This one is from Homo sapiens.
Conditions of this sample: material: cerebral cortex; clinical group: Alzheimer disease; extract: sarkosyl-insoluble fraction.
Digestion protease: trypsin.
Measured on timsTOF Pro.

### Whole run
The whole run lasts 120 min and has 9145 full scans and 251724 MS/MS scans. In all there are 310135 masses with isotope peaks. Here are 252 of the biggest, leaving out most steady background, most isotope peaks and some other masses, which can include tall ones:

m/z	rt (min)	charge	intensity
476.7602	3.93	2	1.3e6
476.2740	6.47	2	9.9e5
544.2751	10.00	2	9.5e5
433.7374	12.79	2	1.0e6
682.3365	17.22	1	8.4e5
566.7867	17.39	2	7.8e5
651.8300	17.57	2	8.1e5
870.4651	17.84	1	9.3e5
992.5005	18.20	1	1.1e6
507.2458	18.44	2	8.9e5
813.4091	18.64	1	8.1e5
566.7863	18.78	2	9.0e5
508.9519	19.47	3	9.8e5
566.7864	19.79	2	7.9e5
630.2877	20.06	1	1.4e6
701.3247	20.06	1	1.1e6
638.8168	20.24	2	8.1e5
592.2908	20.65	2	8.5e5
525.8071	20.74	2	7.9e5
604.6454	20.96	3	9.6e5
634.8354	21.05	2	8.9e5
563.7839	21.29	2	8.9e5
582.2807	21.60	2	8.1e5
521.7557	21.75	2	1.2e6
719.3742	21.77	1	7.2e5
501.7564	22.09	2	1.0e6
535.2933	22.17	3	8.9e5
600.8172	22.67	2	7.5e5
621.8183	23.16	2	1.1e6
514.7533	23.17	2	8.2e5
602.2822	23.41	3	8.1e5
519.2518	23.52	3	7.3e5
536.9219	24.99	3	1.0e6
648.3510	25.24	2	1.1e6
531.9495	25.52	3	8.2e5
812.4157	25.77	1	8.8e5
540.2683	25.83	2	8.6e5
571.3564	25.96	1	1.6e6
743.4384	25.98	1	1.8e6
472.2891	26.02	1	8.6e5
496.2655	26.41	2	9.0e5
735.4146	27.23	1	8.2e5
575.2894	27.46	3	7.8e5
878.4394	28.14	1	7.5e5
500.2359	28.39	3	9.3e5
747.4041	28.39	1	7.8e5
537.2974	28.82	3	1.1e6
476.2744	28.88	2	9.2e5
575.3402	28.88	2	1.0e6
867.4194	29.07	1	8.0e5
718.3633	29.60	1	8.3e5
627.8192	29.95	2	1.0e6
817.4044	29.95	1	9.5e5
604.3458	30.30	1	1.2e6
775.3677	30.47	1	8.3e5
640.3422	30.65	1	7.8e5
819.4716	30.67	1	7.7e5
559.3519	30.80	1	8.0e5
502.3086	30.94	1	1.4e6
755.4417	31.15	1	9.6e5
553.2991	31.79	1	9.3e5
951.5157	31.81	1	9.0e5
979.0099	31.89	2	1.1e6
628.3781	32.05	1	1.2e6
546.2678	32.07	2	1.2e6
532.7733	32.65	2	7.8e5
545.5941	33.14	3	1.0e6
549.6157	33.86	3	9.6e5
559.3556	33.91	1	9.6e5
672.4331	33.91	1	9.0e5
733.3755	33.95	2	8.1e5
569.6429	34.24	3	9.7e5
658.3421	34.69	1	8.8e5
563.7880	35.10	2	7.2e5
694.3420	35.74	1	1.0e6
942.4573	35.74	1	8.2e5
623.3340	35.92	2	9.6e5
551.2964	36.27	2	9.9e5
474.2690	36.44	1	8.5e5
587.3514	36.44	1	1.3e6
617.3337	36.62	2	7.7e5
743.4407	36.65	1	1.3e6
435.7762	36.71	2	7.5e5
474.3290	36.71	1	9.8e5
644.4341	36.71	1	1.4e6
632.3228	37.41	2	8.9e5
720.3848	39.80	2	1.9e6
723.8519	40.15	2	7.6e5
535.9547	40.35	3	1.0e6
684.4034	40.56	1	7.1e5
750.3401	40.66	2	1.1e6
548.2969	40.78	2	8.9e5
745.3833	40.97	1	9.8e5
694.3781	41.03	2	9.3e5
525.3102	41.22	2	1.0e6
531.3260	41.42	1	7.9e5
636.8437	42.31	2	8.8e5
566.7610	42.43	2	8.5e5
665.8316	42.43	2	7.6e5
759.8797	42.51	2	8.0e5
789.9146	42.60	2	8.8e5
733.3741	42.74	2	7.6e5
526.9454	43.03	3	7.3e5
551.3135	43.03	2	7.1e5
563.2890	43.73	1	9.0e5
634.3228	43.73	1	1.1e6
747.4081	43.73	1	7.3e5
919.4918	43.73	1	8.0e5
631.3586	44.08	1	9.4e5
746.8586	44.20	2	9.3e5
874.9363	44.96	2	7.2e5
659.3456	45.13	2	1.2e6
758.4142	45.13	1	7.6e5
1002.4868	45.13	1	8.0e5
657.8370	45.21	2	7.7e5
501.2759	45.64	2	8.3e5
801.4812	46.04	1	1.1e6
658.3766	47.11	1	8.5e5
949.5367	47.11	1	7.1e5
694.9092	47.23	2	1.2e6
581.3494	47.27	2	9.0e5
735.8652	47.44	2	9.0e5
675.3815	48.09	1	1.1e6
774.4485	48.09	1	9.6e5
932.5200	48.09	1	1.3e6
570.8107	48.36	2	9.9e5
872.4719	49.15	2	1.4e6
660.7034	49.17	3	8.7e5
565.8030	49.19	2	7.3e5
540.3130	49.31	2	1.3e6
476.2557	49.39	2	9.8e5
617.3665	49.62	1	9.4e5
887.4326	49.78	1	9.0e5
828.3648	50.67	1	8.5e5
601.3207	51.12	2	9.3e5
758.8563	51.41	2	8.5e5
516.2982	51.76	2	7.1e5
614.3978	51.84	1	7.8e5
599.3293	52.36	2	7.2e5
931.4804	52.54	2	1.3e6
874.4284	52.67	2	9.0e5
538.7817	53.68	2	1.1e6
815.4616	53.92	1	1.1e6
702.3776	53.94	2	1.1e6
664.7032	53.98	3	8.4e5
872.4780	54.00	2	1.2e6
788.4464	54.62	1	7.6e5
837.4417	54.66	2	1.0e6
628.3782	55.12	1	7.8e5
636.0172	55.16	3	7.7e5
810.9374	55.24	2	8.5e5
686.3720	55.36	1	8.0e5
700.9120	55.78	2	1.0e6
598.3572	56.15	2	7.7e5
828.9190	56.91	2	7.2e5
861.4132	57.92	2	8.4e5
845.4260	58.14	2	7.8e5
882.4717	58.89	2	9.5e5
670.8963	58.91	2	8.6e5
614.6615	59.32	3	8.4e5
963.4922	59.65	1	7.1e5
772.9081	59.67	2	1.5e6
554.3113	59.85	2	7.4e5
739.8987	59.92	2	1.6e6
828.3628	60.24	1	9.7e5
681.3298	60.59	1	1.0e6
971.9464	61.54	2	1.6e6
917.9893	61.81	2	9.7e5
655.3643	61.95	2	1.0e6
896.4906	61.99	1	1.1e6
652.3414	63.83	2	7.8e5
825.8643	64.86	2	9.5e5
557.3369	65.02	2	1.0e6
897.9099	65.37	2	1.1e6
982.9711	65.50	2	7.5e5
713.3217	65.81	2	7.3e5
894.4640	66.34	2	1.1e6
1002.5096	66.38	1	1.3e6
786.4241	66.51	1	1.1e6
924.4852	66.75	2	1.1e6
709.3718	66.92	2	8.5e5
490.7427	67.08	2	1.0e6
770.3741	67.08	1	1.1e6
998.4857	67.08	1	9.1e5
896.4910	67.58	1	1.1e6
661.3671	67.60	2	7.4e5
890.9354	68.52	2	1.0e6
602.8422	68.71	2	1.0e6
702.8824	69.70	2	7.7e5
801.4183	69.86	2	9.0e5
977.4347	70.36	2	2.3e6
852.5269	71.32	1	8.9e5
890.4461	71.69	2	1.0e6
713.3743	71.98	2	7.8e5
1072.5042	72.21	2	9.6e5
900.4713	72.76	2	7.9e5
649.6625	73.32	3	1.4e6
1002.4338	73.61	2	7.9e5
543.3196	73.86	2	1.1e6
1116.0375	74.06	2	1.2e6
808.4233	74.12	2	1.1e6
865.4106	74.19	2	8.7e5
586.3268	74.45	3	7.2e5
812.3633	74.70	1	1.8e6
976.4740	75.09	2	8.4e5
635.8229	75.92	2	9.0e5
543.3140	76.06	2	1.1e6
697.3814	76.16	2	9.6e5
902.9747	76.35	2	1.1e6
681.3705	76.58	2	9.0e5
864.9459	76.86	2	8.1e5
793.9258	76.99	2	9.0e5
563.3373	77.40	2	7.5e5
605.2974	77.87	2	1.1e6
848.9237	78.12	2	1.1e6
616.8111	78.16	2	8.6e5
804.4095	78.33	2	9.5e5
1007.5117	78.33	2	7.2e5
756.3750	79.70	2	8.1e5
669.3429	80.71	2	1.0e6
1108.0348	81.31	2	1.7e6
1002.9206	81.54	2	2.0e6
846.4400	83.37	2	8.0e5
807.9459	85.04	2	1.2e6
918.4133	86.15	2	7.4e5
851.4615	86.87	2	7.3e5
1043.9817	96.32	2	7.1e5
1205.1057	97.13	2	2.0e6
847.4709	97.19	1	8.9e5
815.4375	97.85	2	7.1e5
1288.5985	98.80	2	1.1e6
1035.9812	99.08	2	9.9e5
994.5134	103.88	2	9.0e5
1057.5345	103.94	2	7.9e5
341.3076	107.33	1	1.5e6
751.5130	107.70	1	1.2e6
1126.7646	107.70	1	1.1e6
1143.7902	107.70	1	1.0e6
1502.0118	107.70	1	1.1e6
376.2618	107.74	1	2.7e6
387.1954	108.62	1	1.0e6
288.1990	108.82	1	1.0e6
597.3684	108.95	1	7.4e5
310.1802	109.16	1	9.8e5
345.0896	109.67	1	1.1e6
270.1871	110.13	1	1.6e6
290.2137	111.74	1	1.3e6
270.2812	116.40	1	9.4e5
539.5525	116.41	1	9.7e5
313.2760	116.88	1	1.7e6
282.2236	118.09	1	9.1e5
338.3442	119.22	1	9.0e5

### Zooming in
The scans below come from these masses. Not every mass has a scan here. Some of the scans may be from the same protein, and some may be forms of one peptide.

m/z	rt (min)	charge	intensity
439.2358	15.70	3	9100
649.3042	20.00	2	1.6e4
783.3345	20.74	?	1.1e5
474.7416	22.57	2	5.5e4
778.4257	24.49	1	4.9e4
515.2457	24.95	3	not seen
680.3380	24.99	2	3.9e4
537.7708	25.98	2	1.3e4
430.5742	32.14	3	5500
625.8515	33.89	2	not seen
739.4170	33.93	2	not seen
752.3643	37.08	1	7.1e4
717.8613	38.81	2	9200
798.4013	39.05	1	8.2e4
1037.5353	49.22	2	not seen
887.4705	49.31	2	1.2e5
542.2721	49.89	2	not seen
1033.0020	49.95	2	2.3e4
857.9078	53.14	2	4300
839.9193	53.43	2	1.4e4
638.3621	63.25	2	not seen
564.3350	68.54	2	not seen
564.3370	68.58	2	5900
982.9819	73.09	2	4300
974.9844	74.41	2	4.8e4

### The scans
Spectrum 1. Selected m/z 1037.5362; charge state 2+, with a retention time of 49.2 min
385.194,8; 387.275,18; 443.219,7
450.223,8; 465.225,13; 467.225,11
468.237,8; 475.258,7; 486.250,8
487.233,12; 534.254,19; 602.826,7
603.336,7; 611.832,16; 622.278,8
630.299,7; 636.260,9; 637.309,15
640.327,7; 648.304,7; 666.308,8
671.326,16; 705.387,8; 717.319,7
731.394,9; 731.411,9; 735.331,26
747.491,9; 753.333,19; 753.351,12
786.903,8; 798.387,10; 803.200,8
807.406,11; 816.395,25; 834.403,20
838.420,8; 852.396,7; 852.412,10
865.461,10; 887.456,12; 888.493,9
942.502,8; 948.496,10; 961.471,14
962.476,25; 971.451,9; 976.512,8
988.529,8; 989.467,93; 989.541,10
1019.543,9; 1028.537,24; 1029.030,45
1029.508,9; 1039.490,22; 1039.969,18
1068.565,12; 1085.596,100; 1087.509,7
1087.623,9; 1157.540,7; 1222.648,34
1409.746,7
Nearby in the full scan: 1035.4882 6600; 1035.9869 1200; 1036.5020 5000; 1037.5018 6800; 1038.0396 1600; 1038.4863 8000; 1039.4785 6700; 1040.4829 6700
Annotated peaks:
y3: 387.275
y11-H2O++: 602.826
y5: 603.336
y11++: 611.832
b7-H2O: 648.304
b7: 666.308
y6: 731.411
b8-H2O: 735.331
b8: 753.333
b9-H2O: 834.403
b9: 852.412
y16++: 887.456
a10: 961.471
b10-H2O: 971.451
y9: 988.529
b10: 989.467
y9 M+1: 989.541
parent-H2O++: 1028.537
parent-NH3++: 1029.030
y10-NH3: 1068.565
y10: 1085.596
y11: 1222.648
Peptide matches:
1) GSGVTTYSVHPGTVQSELVR	90%
Protein: Retinol dehydrogenase 11 (RDH11, Q8TC12)

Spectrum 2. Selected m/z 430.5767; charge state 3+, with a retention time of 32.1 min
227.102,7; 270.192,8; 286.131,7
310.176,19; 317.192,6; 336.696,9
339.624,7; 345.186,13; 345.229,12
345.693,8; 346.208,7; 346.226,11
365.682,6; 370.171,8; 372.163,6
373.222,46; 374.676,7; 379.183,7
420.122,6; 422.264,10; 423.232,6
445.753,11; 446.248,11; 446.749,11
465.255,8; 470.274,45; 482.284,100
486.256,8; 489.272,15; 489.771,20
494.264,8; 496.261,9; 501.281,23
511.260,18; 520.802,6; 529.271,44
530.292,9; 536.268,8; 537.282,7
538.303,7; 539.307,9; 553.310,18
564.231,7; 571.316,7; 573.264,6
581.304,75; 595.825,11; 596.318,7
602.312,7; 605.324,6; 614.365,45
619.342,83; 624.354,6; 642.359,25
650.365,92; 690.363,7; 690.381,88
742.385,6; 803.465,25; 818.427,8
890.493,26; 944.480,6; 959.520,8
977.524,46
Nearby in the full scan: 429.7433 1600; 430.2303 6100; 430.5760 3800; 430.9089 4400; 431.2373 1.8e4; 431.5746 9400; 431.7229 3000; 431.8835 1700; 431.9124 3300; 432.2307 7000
Annotated peaks:
y5++: 310.176
y3: 345.229
y6++: 345.693
y8++: 445.753
y4-NH3: 465.255
y4: 482.284
y9++: 489.272
y10-NH3++: 530.292
y11++: 595.825
y5-NH3: 602.312
y5: 619.342
y6: 690.381
y7: 803.465
y8: 890.493
y9-H2O: 959.520
y9: 977.524
Peptide matches:
1) VNVSSLAHHLGR	99%
Protein: Retinol dehydrogenase 11 (RDH11, Q8TC12)

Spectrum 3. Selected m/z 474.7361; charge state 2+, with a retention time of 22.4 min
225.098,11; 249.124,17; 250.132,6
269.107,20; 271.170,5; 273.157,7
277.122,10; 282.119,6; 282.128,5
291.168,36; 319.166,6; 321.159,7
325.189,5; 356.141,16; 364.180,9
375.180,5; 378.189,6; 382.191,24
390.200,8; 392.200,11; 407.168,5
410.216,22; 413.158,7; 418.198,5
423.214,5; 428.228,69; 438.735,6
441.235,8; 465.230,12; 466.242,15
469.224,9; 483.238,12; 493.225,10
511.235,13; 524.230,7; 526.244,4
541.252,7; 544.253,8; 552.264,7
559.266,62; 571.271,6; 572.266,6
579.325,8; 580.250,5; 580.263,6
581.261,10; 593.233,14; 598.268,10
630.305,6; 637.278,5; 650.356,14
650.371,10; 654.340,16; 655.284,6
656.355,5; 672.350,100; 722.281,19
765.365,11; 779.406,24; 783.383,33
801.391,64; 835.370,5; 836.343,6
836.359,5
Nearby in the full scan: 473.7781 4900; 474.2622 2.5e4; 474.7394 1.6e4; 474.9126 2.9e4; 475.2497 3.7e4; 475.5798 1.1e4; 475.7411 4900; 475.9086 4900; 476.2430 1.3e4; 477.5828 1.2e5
Annotated peaks:
int(HS): 225.098
a2: 249.124
int(MH): 269.107
y3-H2O: 273.157
b2: 277.122
int(HSG): 282.119
y3: 291.168
int(MHS): 356.141
int(LMH): 382.191
b3: 390.200
y7-H2O++: 392.200
y4-H2O: 410.216
int(MHSG): 413.158
y4: 428.228
int(LMHS): 469.224
int(ELMH): 511.235
y5-H2O: 541.252
y5: 559.266
y6-H2O: 654.340
y6: 672.350
y7-H2O: 783.383
y7: 801.391
Peptide matches:
1) FELMHSGK	99%
Protein: Alcohol dehydrogenase class-3 (ADH5, P11766)

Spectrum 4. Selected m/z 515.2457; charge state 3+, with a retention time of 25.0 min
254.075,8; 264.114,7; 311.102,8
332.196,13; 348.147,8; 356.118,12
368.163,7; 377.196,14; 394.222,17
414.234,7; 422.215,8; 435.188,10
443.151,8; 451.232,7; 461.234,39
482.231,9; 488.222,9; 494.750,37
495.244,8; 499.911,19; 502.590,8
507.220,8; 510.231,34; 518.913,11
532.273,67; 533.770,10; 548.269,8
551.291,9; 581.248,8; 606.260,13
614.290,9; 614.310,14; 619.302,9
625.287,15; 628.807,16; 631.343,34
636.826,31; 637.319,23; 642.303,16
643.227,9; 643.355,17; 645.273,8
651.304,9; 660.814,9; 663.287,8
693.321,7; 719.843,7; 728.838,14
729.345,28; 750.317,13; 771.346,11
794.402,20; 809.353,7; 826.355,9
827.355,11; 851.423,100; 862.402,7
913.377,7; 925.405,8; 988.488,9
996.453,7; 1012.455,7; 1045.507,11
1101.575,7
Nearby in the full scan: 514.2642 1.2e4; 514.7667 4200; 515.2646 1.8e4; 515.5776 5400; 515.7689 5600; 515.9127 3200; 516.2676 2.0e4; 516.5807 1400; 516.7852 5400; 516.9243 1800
Annotated peaks:
b3-H2O: 254.075
b4-H2O: 311.102
y4: 332.196
int(GNLH): 422.215
b5: 443.151
y5: 461.234
y10++: 494.750
y6: 532.273
y11++: 551.291
y7-NH3: 614.310
y7: 631.343
y13++: 636.826
b8: 750.317
y8: 794.402
y9: 851.423
b9: 913.377
y10: 988.488
b10: 1012.455
y11: 1101.575
Peptide matches:
1) DSS[Dehydrated]GNLHGYVAEGGAK	30%
2) DS[Dehydrated]SGNLHGYVAEGGAK	30%
3) D[Dehydrated]SSGNLHGYVAEGGAK	25%
Same sequence; the site is what is uncertain.
Protein: Aldehyde dehydrogenase family 16 member A1 (ALDH16A1, Q8IZ83)

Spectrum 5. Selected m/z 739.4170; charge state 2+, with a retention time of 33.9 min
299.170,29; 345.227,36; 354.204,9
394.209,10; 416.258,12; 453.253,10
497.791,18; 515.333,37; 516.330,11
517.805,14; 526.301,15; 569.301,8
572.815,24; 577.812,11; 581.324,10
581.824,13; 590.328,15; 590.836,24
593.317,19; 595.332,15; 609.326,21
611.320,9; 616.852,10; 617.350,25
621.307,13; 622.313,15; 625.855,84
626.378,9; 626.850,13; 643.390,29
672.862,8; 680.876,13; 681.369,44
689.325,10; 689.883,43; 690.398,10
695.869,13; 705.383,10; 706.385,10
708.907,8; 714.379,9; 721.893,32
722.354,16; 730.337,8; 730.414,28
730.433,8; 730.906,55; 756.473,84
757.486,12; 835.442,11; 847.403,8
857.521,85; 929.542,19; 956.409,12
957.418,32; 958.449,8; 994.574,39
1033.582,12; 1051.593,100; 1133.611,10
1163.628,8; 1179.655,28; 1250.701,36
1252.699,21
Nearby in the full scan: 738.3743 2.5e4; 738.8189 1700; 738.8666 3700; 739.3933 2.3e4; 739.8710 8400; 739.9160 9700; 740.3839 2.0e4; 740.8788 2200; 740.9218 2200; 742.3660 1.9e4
Annotated peaks:
b3: 299.170
y3: 345.227
y4: 416.258
y9++: 497.791
y5: 515.333
y10++: 526.301
y11-H2O++: 581.324
y11-NH3++: 581.824
y11++: 590.328
a6: 593.317
y12-H2O++: 616.852
y12-NH3++: 617.350
b6: 621.307
y12++: 625.855
y6: 643.390
y13-H2O++: 680.876
y13-NH3++: 681.369
y13++: 689.883
b7: 722.354
parent-H2O++: 730.414
parent-NH3++: 730.906
y7: 756.473
b8: 835.442
y8: 857.521
y9: 994.574
y10-H2O: 1033.582
y10: 1051.593
b11: 1133.611
y11: 1179.655
y12: 1250.701
Peptide matches:
1) VQAQGHTLQVAGLR	99%
Protein: Aldehyde dehydrogenase family 16 member A1 (ALDH16A1, Q8IZ83)

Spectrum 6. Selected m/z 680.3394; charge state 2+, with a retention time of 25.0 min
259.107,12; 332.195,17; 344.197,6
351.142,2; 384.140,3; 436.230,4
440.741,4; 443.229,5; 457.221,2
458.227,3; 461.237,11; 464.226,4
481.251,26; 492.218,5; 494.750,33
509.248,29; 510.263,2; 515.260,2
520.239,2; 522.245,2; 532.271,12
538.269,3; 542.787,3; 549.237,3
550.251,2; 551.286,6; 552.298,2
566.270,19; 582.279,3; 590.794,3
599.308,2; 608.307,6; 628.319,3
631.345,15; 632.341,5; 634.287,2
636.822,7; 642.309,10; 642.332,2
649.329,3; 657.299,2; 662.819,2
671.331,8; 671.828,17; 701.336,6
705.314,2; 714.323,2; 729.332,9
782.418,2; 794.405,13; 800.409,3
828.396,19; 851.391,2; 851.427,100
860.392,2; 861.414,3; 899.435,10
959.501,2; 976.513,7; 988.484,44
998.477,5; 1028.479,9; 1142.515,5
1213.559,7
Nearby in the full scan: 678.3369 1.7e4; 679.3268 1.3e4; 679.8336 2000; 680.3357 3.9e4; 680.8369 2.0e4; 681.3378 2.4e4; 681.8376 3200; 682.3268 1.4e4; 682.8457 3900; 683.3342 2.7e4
Annotated peaks:
b3: 259.107
y4: 332.195
y5-H2O: 443.229
int(HGYV): 457.221
y5: 461.237
a5: 481.251
b5-NH3: 492.218
y10++: 494.750
b5: 509.248
y6: 532.271
b6-NH3: 549.237
y11++: 551.286
b6: 566.270
y12-H2O++: 599.308
y12++: 608.307
y13-NH3++: 628.319
y7: 631.345
y13++: 636.822
parent-H2O++: 671.331
parent-NH3++: 671.828
a7: 701.336
b7: 729.332
y8: 794.405
a8: 800.409
b8: 828.396
y9: 851.427
b9: 899.435
y10: 988.484
b10: 1028.479
b12: 1142.515
b13: 1213.559
Peptide matches:
1) SGNLHGYVAEGGAK	99%
Protein: Aldehyde dehydrogenase family 16 member A1 (ALDH16A1, Q8IZ83)

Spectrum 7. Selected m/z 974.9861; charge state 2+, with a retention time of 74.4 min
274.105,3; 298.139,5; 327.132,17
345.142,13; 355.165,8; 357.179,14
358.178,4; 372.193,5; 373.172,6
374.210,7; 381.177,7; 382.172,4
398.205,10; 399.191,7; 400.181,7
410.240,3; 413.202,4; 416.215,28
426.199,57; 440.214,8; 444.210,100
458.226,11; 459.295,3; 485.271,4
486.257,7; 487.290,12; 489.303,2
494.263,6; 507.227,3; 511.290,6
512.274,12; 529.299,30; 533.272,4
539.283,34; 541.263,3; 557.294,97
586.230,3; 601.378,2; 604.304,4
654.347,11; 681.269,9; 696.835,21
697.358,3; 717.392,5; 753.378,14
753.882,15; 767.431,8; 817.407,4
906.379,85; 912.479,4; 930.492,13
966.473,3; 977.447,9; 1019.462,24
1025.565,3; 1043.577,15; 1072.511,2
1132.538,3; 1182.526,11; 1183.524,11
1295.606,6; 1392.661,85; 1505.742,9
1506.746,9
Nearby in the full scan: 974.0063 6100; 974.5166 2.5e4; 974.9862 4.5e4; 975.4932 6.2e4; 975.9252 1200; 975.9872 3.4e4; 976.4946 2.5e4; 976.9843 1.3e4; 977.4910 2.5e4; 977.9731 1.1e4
Annotated peaks:
int(GDT): 274.105
b4-H2O: 327.132
b4: 345.142
int(GDTV): 373.172
int(PLY): 374.210
a5: 416.215
b5-H2O: 426.199
b5: 444.210
int(IPLY): 487.290
y4: 507.227
a6: 529.299
b6-H2O: 539.283
b6: 557.294
int(PQC[Propionamide]GE): 586.230
b7: 654.347
y5: 681.269
y11++: 696.835
y12++: 753.378
y12++ M+1: 753.882
b8: 767.431
y7: 906.379
b9-H2O: 912.479
b9: 930.492
parent-NH3++: 966.473
y8: 1019.462
b10-H2O: 1025.565
b10: 1043.577
y9: 1182.526
y9 M+1: 1183.524
y10: 1295.606
y11: 1392.661
y12: 1505.742
y12 M+1: 1506.746
Peptide matches:
1) AGDTVIPLYIPQC[Propionamide]GEC[Propionamide]K	99%
Protein: Alcohol dehydrogenase class-3 (ADH5, P11766)

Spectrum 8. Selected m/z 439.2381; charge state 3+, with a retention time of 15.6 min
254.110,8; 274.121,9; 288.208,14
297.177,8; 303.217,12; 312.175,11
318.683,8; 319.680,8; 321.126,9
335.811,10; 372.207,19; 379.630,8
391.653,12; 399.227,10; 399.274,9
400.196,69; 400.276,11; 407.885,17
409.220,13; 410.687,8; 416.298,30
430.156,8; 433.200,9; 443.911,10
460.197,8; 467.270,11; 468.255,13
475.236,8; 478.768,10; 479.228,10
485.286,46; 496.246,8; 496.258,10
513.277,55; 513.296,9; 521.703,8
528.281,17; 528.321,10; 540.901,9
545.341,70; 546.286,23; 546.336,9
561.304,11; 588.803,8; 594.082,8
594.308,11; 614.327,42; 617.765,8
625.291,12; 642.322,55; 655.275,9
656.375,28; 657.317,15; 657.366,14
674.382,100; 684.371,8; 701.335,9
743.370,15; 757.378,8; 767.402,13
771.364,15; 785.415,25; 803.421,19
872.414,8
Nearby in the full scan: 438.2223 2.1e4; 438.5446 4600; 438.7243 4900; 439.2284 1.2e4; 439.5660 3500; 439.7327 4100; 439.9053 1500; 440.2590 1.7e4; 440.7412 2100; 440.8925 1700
Annotated peaks:
y2: 303.217
y3-NH3: 399.274
b3: 400.196
y3: 416.298
a4: 485.286
b4-NH3: 496.246
b4: 513.277
int(RELE): 528.281
y4-NH3: 528.321
y4: 545.341
a5: 614.327
b5-NH3: 625.291
b5: 642.322
y5-H2O: 656.375
y5-NH3: 657.366
y5: 674.382
a6: 743.370
b6: 771.364
y6-H2O: 785.415
y6: 803.421
Peptide matches:
1) NRELEEELRK	99%
Protein: C-Jun-amino-terminal kinase-interacting protein 4 (SPAG9, O60271)

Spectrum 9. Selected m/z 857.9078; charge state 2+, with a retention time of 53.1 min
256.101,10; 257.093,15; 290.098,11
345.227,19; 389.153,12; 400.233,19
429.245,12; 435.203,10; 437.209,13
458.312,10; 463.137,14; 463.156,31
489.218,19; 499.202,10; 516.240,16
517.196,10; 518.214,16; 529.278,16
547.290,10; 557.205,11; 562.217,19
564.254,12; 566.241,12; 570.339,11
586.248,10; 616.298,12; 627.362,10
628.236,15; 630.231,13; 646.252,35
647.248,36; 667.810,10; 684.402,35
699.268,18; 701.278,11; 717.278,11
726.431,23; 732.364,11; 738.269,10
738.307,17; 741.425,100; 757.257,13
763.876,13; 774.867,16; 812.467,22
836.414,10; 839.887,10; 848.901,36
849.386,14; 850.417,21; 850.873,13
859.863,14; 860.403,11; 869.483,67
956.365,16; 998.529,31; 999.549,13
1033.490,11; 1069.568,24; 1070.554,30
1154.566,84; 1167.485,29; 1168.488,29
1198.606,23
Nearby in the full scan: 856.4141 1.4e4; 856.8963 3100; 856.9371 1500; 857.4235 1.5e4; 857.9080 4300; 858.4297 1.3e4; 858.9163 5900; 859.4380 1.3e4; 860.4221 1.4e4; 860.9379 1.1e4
Annotated peaks:
y3: 345.227
b3: 389.153
y4: 458.312
b4-H2O: 499.202
b4: 517.196
b5-H2O: 628.236
b5: 646.252
y6: 684.402
b6-H2O: 699.268
b6: 717.278
y7: 741.425
y8: 812.467
parent-H2O++: 848.901
parent-NH3++: 849.386
y9: 869.483
b9-H2O: 956.365
y10: 998.529
y11: 1069.568
y12: 1198.606
Peptide matches:
1) AW[Oxidation]DQEAEGAGPELGLR	70%
Protein: Aldehyde dehydrogenase family 16 member A1 (ALDH16A1, Q8IZ83), if the peptide is right

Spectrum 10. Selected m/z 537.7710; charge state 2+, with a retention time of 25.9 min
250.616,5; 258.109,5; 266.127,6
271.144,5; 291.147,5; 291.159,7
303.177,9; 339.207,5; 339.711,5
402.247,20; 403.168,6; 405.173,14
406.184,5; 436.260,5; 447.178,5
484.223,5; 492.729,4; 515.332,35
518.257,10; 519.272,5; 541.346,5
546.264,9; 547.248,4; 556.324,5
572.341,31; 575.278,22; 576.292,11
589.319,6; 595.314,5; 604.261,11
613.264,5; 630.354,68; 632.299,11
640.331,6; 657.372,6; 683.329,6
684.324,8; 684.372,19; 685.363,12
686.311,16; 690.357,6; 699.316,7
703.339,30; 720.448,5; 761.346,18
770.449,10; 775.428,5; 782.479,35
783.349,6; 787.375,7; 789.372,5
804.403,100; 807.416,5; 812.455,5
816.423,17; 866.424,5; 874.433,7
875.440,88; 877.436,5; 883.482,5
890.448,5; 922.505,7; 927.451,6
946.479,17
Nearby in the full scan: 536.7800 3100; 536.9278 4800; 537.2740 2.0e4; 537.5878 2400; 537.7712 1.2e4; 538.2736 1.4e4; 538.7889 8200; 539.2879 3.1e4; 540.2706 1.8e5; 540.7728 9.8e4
Annotated peaks:
y2: 303.177
y3: 402.247
y4: 515.332
y5: 630.354
y6-NH3: 787.375
y6: 804.403
y7: 875.440
y8: 946.479
Peptide matches:
1) GAAAC[Propionamide]DLVQR	99%
Protein: Aldehyde dehydrogenase family 16 member A1 (ALDH16A1, Q8IZ83)

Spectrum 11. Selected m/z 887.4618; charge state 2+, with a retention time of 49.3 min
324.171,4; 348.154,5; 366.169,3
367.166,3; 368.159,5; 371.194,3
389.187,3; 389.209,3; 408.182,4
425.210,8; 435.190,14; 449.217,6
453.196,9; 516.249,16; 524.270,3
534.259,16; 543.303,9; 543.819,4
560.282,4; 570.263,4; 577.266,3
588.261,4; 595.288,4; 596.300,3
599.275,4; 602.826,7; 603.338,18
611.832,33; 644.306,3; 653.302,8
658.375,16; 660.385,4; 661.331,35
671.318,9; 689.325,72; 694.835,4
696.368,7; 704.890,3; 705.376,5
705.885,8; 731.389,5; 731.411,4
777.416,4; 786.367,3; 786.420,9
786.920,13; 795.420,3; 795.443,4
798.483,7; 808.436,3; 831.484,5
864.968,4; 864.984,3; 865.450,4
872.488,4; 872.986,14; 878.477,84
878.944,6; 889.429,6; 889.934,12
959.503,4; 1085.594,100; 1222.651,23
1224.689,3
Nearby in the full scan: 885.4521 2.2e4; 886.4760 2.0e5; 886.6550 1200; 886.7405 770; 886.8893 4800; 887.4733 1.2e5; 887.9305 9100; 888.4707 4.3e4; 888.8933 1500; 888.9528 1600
Relative to scan 1, this peptide measures about 300.15 Da lighter. Recurring here: that scan's y5, y6, y10, y11 and y11++. Shifted by that mass: that scan's b7 to 366.169 (b3 here), b10 to 689.325 (b6 here).
Annotated peaks:
b3-H2O: 348.154
b3: 366.169
b4-H2O: 435.190
b4: 453.196
b5-H2O: 534.259
y10++: 543.303
y11-H2O++: 602.826
y5: 603.338
y11++: 611.832
a6: 661.331
b6-H2O: 671.318
b6: 689.325
y13-NH3++: 696.368
y13++: 704.890
y6: 731.411
y14-H2O++: 777.416
b7: 786.367
y14++: 786.420
y14++ M+1: 786.920
parent-NH3++: 878.944
y10: 1085.594
y11: 1222.651
Peptide matches:
1) TTYSVHPGTVQSELVR	99%
Protein: Retinol dehydrogenase 11 (RDH11, Q8TC12)

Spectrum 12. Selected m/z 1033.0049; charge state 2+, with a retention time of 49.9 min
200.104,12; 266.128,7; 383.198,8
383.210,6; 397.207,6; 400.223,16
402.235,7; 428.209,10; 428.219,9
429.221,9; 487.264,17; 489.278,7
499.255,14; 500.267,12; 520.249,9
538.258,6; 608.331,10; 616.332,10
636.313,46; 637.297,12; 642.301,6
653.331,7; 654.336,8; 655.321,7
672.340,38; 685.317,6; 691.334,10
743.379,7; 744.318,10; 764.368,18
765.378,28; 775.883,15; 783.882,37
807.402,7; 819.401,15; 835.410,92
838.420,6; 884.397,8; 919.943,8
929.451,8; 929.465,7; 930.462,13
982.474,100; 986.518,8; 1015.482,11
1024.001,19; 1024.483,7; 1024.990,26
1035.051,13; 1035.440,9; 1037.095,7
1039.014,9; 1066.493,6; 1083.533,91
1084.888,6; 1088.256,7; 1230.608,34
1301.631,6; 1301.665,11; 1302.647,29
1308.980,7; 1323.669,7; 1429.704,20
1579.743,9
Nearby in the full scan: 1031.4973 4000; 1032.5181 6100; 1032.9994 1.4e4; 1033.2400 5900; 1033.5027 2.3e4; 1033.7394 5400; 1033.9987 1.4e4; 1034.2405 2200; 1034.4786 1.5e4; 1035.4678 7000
Annotated peaks:
int(QA): 200.104
y4-NH3: 383.198
y4: 400.223
b5: 428.219
y5: 487.264
b6: 499.255
b7: 636.313
y7-H2O: 654.336
y7-NH3: 655.321
y7: 672.340
y8: 743.379
b8: 764.368
y15++: 783.882
y16++: 819.401
b9: 835.410
y9: 929.465
b10: 982.474
parent-H2O++: 1024.001
parent-NH3++: 1024.483
y11-NH3: 1066.493
y11: 1083.533
y12: 1230.608
y13: 1301.631
y14: 1429.704
Peptide matches:
1) GAVEAAHQAFPGWAGQSPGAR	99%
Protein: Aldehyde dehydrogenase family 16 member A1 (ALDH16A1, Q8IZ83)

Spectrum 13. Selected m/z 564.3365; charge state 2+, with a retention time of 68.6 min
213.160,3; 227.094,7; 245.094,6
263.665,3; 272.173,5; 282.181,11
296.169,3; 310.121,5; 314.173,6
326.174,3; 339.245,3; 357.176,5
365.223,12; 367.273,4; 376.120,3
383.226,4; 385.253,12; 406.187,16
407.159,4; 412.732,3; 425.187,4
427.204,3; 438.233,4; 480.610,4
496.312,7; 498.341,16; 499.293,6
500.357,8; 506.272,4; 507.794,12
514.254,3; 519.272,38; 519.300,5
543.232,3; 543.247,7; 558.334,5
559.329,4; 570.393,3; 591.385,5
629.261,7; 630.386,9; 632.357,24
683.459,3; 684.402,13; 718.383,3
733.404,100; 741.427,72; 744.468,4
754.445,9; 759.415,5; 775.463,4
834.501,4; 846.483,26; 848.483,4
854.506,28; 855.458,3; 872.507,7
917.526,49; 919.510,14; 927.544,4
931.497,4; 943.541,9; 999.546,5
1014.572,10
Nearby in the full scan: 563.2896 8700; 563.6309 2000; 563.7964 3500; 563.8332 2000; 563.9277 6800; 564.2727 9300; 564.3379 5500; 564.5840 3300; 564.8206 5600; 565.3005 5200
Annotated peaks:
b3: 282.181
int(PAIT): 383.226
y3: 406.187
b5: 496.312
y9++: 507.794
y4: 519.272
b6-H2O: 591.385
y5: 632.357
y6: 733.404
y7: 846.483
y8: 917.526
y9: 1014.572
Peptide matches:
1) LPAITILGC[Propionamide]R	99%
Protein: Mannose-1-phosphate guanylyltransferase regulatory subunit alpha (GMPPA, Q96IJ6)

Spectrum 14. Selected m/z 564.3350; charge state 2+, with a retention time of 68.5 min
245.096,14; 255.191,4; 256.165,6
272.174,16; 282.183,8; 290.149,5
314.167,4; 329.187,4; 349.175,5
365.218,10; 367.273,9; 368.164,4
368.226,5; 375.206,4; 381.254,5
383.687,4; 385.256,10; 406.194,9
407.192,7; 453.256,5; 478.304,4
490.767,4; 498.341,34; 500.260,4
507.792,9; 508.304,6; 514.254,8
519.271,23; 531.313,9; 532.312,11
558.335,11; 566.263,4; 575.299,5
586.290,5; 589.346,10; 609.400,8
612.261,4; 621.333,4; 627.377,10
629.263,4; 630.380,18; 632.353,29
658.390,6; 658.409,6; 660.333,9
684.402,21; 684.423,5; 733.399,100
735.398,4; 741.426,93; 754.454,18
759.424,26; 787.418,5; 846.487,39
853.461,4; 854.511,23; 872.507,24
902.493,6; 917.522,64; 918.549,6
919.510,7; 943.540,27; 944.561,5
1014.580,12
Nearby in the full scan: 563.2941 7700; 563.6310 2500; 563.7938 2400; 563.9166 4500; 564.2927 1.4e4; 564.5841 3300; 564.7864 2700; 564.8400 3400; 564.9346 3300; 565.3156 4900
The same precursor as scan 13 and at about the same time. The peaks in common include scan 13's y3, y4, y5, y6, y7, y8, y9 and y9++.
Annotated peaks:
b3: 282.183
y3: 406.194
b5-H2O: 478.304
y9++: 507.792
y4: 519.271
b6: 609.400
y5: 632.353
y6: 733.399
y7: 846.487
y8: 917.522
y9: 1014.580
Peptide matches:
1) LPAITILGC[Propionamide]R	99%
Protein: Mannose-1-phosphate guanylyltransferase regulatory subunit alpha (GMPPA, Q96IJ6)

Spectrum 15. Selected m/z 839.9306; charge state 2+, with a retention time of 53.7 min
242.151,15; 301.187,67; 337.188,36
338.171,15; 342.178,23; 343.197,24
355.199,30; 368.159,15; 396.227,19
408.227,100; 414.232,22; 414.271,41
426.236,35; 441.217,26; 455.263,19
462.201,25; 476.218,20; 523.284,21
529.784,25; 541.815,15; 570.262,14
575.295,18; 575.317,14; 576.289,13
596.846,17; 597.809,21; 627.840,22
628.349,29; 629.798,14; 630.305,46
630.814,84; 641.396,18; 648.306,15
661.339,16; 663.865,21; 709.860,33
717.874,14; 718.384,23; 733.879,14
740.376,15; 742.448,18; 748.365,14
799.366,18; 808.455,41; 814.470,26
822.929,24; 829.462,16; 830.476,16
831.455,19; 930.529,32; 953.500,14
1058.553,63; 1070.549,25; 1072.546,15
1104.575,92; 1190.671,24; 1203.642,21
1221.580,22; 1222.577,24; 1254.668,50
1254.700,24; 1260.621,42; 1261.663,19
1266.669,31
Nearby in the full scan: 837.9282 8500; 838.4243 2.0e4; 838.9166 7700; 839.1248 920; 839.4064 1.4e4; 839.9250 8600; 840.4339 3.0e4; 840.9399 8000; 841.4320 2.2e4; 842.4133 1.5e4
Annotated peaks:
y3: 301.187
int(QLPG): 396.227
y4: 414.271
int(VC[Propionamide]TS): 462.201
b5: 476.218
b6: 575.295
y6: 641.396
y14++: 717.874
y7: 742.448
y9: 930.529
y10: 1104.575
y11: 1203.642
Peptide matches:
1) MLSSGVC[Propionamide]TSTVQLPGK	99%
Protein: Retinol dehydrogenase 11 (RDH11, Q8TC12)

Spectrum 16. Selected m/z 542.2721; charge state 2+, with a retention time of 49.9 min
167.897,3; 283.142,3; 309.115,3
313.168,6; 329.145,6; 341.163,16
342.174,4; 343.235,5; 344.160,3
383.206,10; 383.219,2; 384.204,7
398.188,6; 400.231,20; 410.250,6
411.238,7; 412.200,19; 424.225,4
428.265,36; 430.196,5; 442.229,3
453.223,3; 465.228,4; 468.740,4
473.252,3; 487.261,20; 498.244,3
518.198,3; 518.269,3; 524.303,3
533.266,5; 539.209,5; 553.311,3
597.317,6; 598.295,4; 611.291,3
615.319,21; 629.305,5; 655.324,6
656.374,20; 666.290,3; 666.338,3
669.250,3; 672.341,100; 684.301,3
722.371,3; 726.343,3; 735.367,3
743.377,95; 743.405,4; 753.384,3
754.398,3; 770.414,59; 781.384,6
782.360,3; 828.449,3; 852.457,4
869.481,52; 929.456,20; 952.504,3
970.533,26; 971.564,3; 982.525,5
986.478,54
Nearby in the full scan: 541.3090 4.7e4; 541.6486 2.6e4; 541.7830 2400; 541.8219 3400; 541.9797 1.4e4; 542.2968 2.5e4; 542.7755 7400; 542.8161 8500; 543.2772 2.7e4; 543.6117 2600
Relative to scan 12, this peptide measures about 981.47 Da lighter. Shared peaks include that scan's y4, y5, y7, y8 and y9.
Annotated peaks:
a3: 313.168
b3: 341.163
y4-NH3: 383.206
a4: 384.204
y4: 400.231
b4: 412.200
y9++: 465.228
y5: 487.261
parent-H2O++: 533.266
y6-NH3: 598.295
y6: 615.319
y7: 672.341
y8: 743.377
y9: 929.456
y10: 986.478
Peptide matches:
1) PGWAGQSPGAR	99%
Protein: Aldehyde dehydrogenase family 16 member A1 (ALDH16A1, Q8IZ83)

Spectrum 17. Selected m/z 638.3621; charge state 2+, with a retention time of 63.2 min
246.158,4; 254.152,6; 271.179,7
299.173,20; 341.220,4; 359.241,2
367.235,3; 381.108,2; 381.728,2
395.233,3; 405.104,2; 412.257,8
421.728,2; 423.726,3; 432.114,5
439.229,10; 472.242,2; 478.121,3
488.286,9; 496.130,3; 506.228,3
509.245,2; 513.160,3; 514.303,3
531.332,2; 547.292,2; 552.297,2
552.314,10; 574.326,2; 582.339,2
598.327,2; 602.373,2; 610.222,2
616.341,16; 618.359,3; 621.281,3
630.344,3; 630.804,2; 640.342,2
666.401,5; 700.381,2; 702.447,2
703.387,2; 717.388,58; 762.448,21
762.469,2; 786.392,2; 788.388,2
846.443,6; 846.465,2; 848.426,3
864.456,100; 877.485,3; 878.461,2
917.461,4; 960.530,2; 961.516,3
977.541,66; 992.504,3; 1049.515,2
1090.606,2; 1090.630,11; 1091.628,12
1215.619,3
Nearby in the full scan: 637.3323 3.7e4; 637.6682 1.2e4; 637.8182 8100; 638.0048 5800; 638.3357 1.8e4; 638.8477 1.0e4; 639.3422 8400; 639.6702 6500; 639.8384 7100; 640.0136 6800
Annotated peaks:
y2: 246.158
a3: 271.179
b3: 299.173
int(NIL): 341.220
y3: 359.241
b4-NH3: 395.233
b4: 412.257
y7-H2O++: 423.726
int(TQEL): 472.242
y4: 488.286
int(FTQE): 506.228
y5-H2O: 598.327
y5: 616.341
y6: 717.388
y7-H2O: 846.443
y7: 864.456
b8: 917.461
y8-NH3: 960.530
y8: 977.541
y9: 1090.630
y9 M+1: 1091.628
Peptide matches:
1) ANILFTQELAR	99%
Protein: Retinol dehydrogenase 11 (RDH11, Q8TC12)

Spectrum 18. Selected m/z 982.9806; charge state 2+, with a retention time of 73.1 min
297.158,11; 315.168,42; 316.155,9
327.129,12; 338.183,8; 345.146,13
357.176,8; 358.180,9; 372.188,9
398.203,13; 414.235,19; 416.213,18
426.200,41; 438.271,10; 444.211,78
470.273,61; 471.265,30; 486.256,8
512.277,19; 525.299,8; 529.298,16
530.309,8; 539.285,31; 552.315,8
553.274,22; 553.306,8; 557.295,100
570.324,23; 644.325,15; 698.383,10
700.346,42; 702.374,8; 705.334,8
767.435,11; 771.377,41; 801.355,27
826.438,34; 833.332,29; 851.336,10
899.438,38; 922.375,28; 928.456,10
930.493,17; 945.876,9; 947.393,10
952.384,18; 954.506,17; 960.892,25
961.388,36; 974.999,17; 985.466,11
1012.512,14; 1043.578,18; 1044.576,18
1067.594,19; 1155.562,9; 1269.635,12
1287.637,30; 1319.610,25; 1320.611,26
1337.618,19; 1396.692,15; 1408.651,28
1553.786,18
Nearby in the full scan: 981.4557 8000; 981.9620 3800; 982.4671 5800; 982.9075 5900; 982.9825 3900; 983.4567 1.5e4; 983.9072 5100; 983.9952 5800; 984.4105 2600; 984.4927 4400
Annotated peaks: -
Peptide matches: no peptide assigned

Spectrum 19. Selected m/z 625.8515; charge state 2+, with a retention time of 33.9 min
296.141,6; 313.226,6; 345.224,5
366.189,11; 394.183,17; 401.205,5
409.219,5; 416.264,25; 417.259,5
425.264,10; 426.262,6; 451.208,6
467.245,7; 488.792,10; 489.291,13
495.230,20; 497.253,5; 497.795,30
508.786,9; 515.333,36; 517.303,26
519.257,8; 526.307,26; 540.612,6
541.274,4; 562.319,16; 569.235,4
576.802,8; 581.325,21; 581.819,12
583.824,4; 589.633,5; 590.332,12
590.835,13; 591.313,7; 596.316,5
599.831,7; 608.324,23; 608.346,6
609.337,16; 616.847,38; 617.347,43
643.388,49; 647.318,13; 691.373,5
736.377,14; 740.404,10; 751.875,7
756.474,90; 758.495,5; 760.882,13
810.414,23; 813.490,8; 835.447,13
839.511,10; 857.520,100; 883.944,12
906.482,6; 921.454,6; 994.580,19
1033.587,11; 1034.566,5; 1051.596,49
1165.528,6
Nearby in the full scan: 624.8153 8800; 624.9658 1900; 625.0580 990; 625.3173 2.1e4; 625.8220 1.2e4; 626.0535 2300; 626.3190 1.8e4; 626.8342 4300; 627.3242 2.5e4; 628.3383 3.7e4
Against scan 5, this peptide measures about 227.13 Da lighter. Shared peaks include that scan's y6, y7, y8, y9, y9++, y10, y10++ and y11++. Shifted by that mass: that scan's b6 to 394.183 (b4 here), b7 to 495.230 (b5 here), b8 to 608.324 (b6 here), b11 to 906.482 (b9 here).
Annotated peaks:
y3: 345.224
a4: 366.189
b4: 394.183
b8-H2O++: 409.219
y4: 416.264
y9-H2O++: 488.792
b5: 495.230
y9++: 497.795
y5: 515.333
y10-H2O++: 517.303
y10++: 526.307
y11-H2O++: 581.325
y11-NH3++: 581.819
y11++: 590.332
y11++ M+1: 590.835
b6: 608.324
parent-H2O++: 616.847
parent-NH3++: 617.347
y6: 643.388
b7: 736.377
y7: 756.474
b8: 835.447
y8-H2O: 839.511
y8: 857.520
b9: 906.482
y9: 994.580
y10-H2O: 1033.587
y10-NH3: 1034.566
y10: 1051.596
Peptide matches:
1) AQGHTLQVAGLR	99%
Protein: Aldehyde dehydrogenase family 16 member A1 (ALDH16A1, Q8IZ83)

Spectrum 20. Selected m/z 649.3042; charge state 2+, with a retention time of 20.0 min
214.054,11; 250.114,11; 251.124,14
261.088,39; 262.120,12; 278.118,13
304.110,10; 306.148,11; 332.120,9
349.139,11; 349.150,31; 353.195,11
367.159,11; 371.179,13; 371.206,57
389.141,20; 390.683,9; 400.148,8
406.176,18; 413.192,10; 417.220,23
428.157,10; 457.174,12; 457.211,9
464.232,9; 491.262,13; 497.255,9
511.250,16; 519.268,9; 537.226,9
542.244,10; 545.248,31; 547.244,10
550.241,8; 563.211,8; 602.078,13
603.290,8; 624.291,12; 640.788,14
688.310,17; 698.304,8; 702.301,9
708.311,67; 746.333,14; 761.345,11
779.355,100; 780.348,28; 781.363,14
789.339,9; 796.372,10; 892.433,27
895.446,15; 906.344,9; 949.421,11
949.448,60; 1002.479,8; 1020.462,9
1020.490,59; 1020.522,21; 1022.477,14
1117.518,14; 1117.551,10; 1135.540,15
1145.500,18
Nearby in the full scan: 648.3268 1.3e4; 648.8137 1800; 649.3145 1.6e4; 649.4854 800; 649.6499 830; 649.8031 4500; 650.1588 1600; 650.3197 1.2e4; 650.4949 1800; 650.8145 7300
Annotated peaks:
a2: 250.114
b2-NH3: 261.088
b2: 278.118
b3-NH3: 332.120
b3: 349.150
y3-H2O: 353.195
y3: 371.206
b4-NH3: 389.141
b4: 406.176
y4: 545.248
parent-NH3++: 640.788
y5: 708.311
y6-H2O: 761.345
y6: 779.355
y7: 892.433
y8: 949.448
y9-H2O: 1002.479
y9: 1020.490
y10-NH3: 1117.518
Peptide matches:
1) YNAGLAYC[Propionamide]HSK	99%
Protein: Retinol dehydrogenase 11 (RDH11, Q8TC12)

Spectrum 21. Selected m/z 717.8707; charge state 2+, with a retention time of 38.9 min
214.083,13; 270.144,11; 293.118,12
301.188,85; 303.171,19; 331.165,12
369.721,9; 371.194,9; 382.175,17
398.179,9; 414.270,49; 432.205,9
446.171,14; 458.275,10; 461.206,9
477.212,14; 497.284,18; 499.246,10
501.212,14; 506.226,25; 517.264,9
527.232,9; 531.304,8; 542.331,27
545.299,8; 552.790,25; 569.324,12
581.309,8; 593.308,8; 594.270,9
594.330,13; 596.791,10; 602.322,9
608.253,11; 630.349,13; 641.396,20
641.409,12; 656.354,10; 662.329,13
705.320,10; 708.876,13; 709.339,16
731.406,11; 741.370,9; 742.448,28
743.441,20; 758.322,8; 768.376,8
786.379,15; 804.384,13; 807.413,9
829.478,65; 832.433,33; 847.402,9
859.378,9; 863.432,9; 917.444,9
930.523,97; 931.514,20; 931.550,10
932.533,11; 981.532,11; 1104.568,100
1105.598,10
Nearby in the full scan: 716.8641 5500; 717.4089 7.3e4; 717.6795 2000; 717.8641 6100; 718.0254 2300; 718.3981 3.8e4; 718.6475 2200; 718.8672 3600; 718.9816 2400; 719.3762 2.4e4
Compared with scan 15, the neutral mass is about 244.12 Da lighter. Shared peaks include scan 15's y3, y4, y6, y7, y9 and y10.
Annotated peaks:
b3-H2O: 214.083
y3: 301.188
b4: 331.165
y4: 414.270
y5: 542.331
y10++: 552.790
y11-H2O++: 593.308
y11++: 602.322
y6: 641.396
y7: 742.448
y8: 829.478
y9: 930.523
y10: 1104.568
Peptide matches:
1) SSGVC[Propionamide]TSTVQLPGK	99%
Protein: Retinol dehydrogenase 11 (RDH11, Q8TC12)

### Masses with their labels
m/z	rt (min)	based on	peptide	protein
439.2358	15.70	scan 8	NRELEEELRK	SPAG9
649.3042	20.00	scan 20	YNAGLAYC[Propionamide]HSK	RDH11
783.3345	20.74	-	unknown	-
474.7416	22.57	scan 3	FELMHSGK	ADH5
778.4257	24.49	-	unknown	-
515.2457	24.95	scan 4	DSS[Dehydrated]GNLHGYVAEGGAK (site uncertain)	ALDH16A1
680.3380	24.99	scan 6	SGNLHGYVAEGGAK	ALDH16A1
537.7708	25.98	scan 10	GAAAC[Propionamide]DLVQR	ALDH16A1
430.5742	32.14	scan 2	VNVSSLAHHLGR	RDH11
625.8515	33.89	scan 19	AQGHTLQVAGLR	ALDH16A1
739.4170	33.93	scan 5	VQAQGHTLQVAGLR	ALDH16A1
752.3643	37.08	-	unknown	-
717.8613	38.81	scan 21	SSGVC[Propionamide]TSTVQLPGK	RDH11
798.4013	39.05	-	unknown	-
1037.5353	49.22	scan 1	GSGVTTYSVHPGTVQSELVR	RDH11
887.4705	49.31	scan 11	TTYSVHPGTVQSELVR	RDH11
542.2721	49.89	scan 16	PGWAGQSPGAR	ALDH16A1
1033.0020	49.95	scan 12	GAVEAAHQAFPGWAGQSPGAR	ALDH16A1
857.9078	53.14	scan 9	AW[Oxidation]DQEAEGAGPELGLR (uncertain)	ALDH16A1, if the peptide is right
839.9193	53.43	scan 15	MLSSGVC[Propionamide]TSTVQLPGK	RDH11
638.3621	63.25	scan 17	ANILFTQELAR	RDH11
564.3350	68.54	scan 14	LPAITILGC[Propionamide]R	GMPPA
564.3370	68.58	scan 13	LPAITILGC[Propionamide]R	GMPPA
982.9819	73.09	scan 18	unknown	-
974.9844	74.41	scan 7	AGDTVIPLYIPQC[Propionamide]GEC[Propionamide]K	ADH5

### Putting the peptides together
- Scans 1, 2, 11, 15, 17, 20 and 21: 7 peptides of Retinol dehydrogenase 11 (RDH11, Q8TC12). These scans cover residues 27-42, 173-184, 196-206, 208-218 and 222-241 of its 318 residues.
- Scans 3 and 7: 2 peptides of Alcohol dehydrogenase class-3 (ADH5, P11766). These scans cover residues 85-101 and 359-366 of its 374 residues.
- Scans 4, 5, 6, 10, 12, 16 and 19: 7 peptides of Aldehyde dehydrogenase family 16 member A1 (ALDH16A1, Q8IZ83). These scans cover residues 346-355, 549-564, 568-588 and 638-651 of its 802 residues. Scan 9 may belong here too.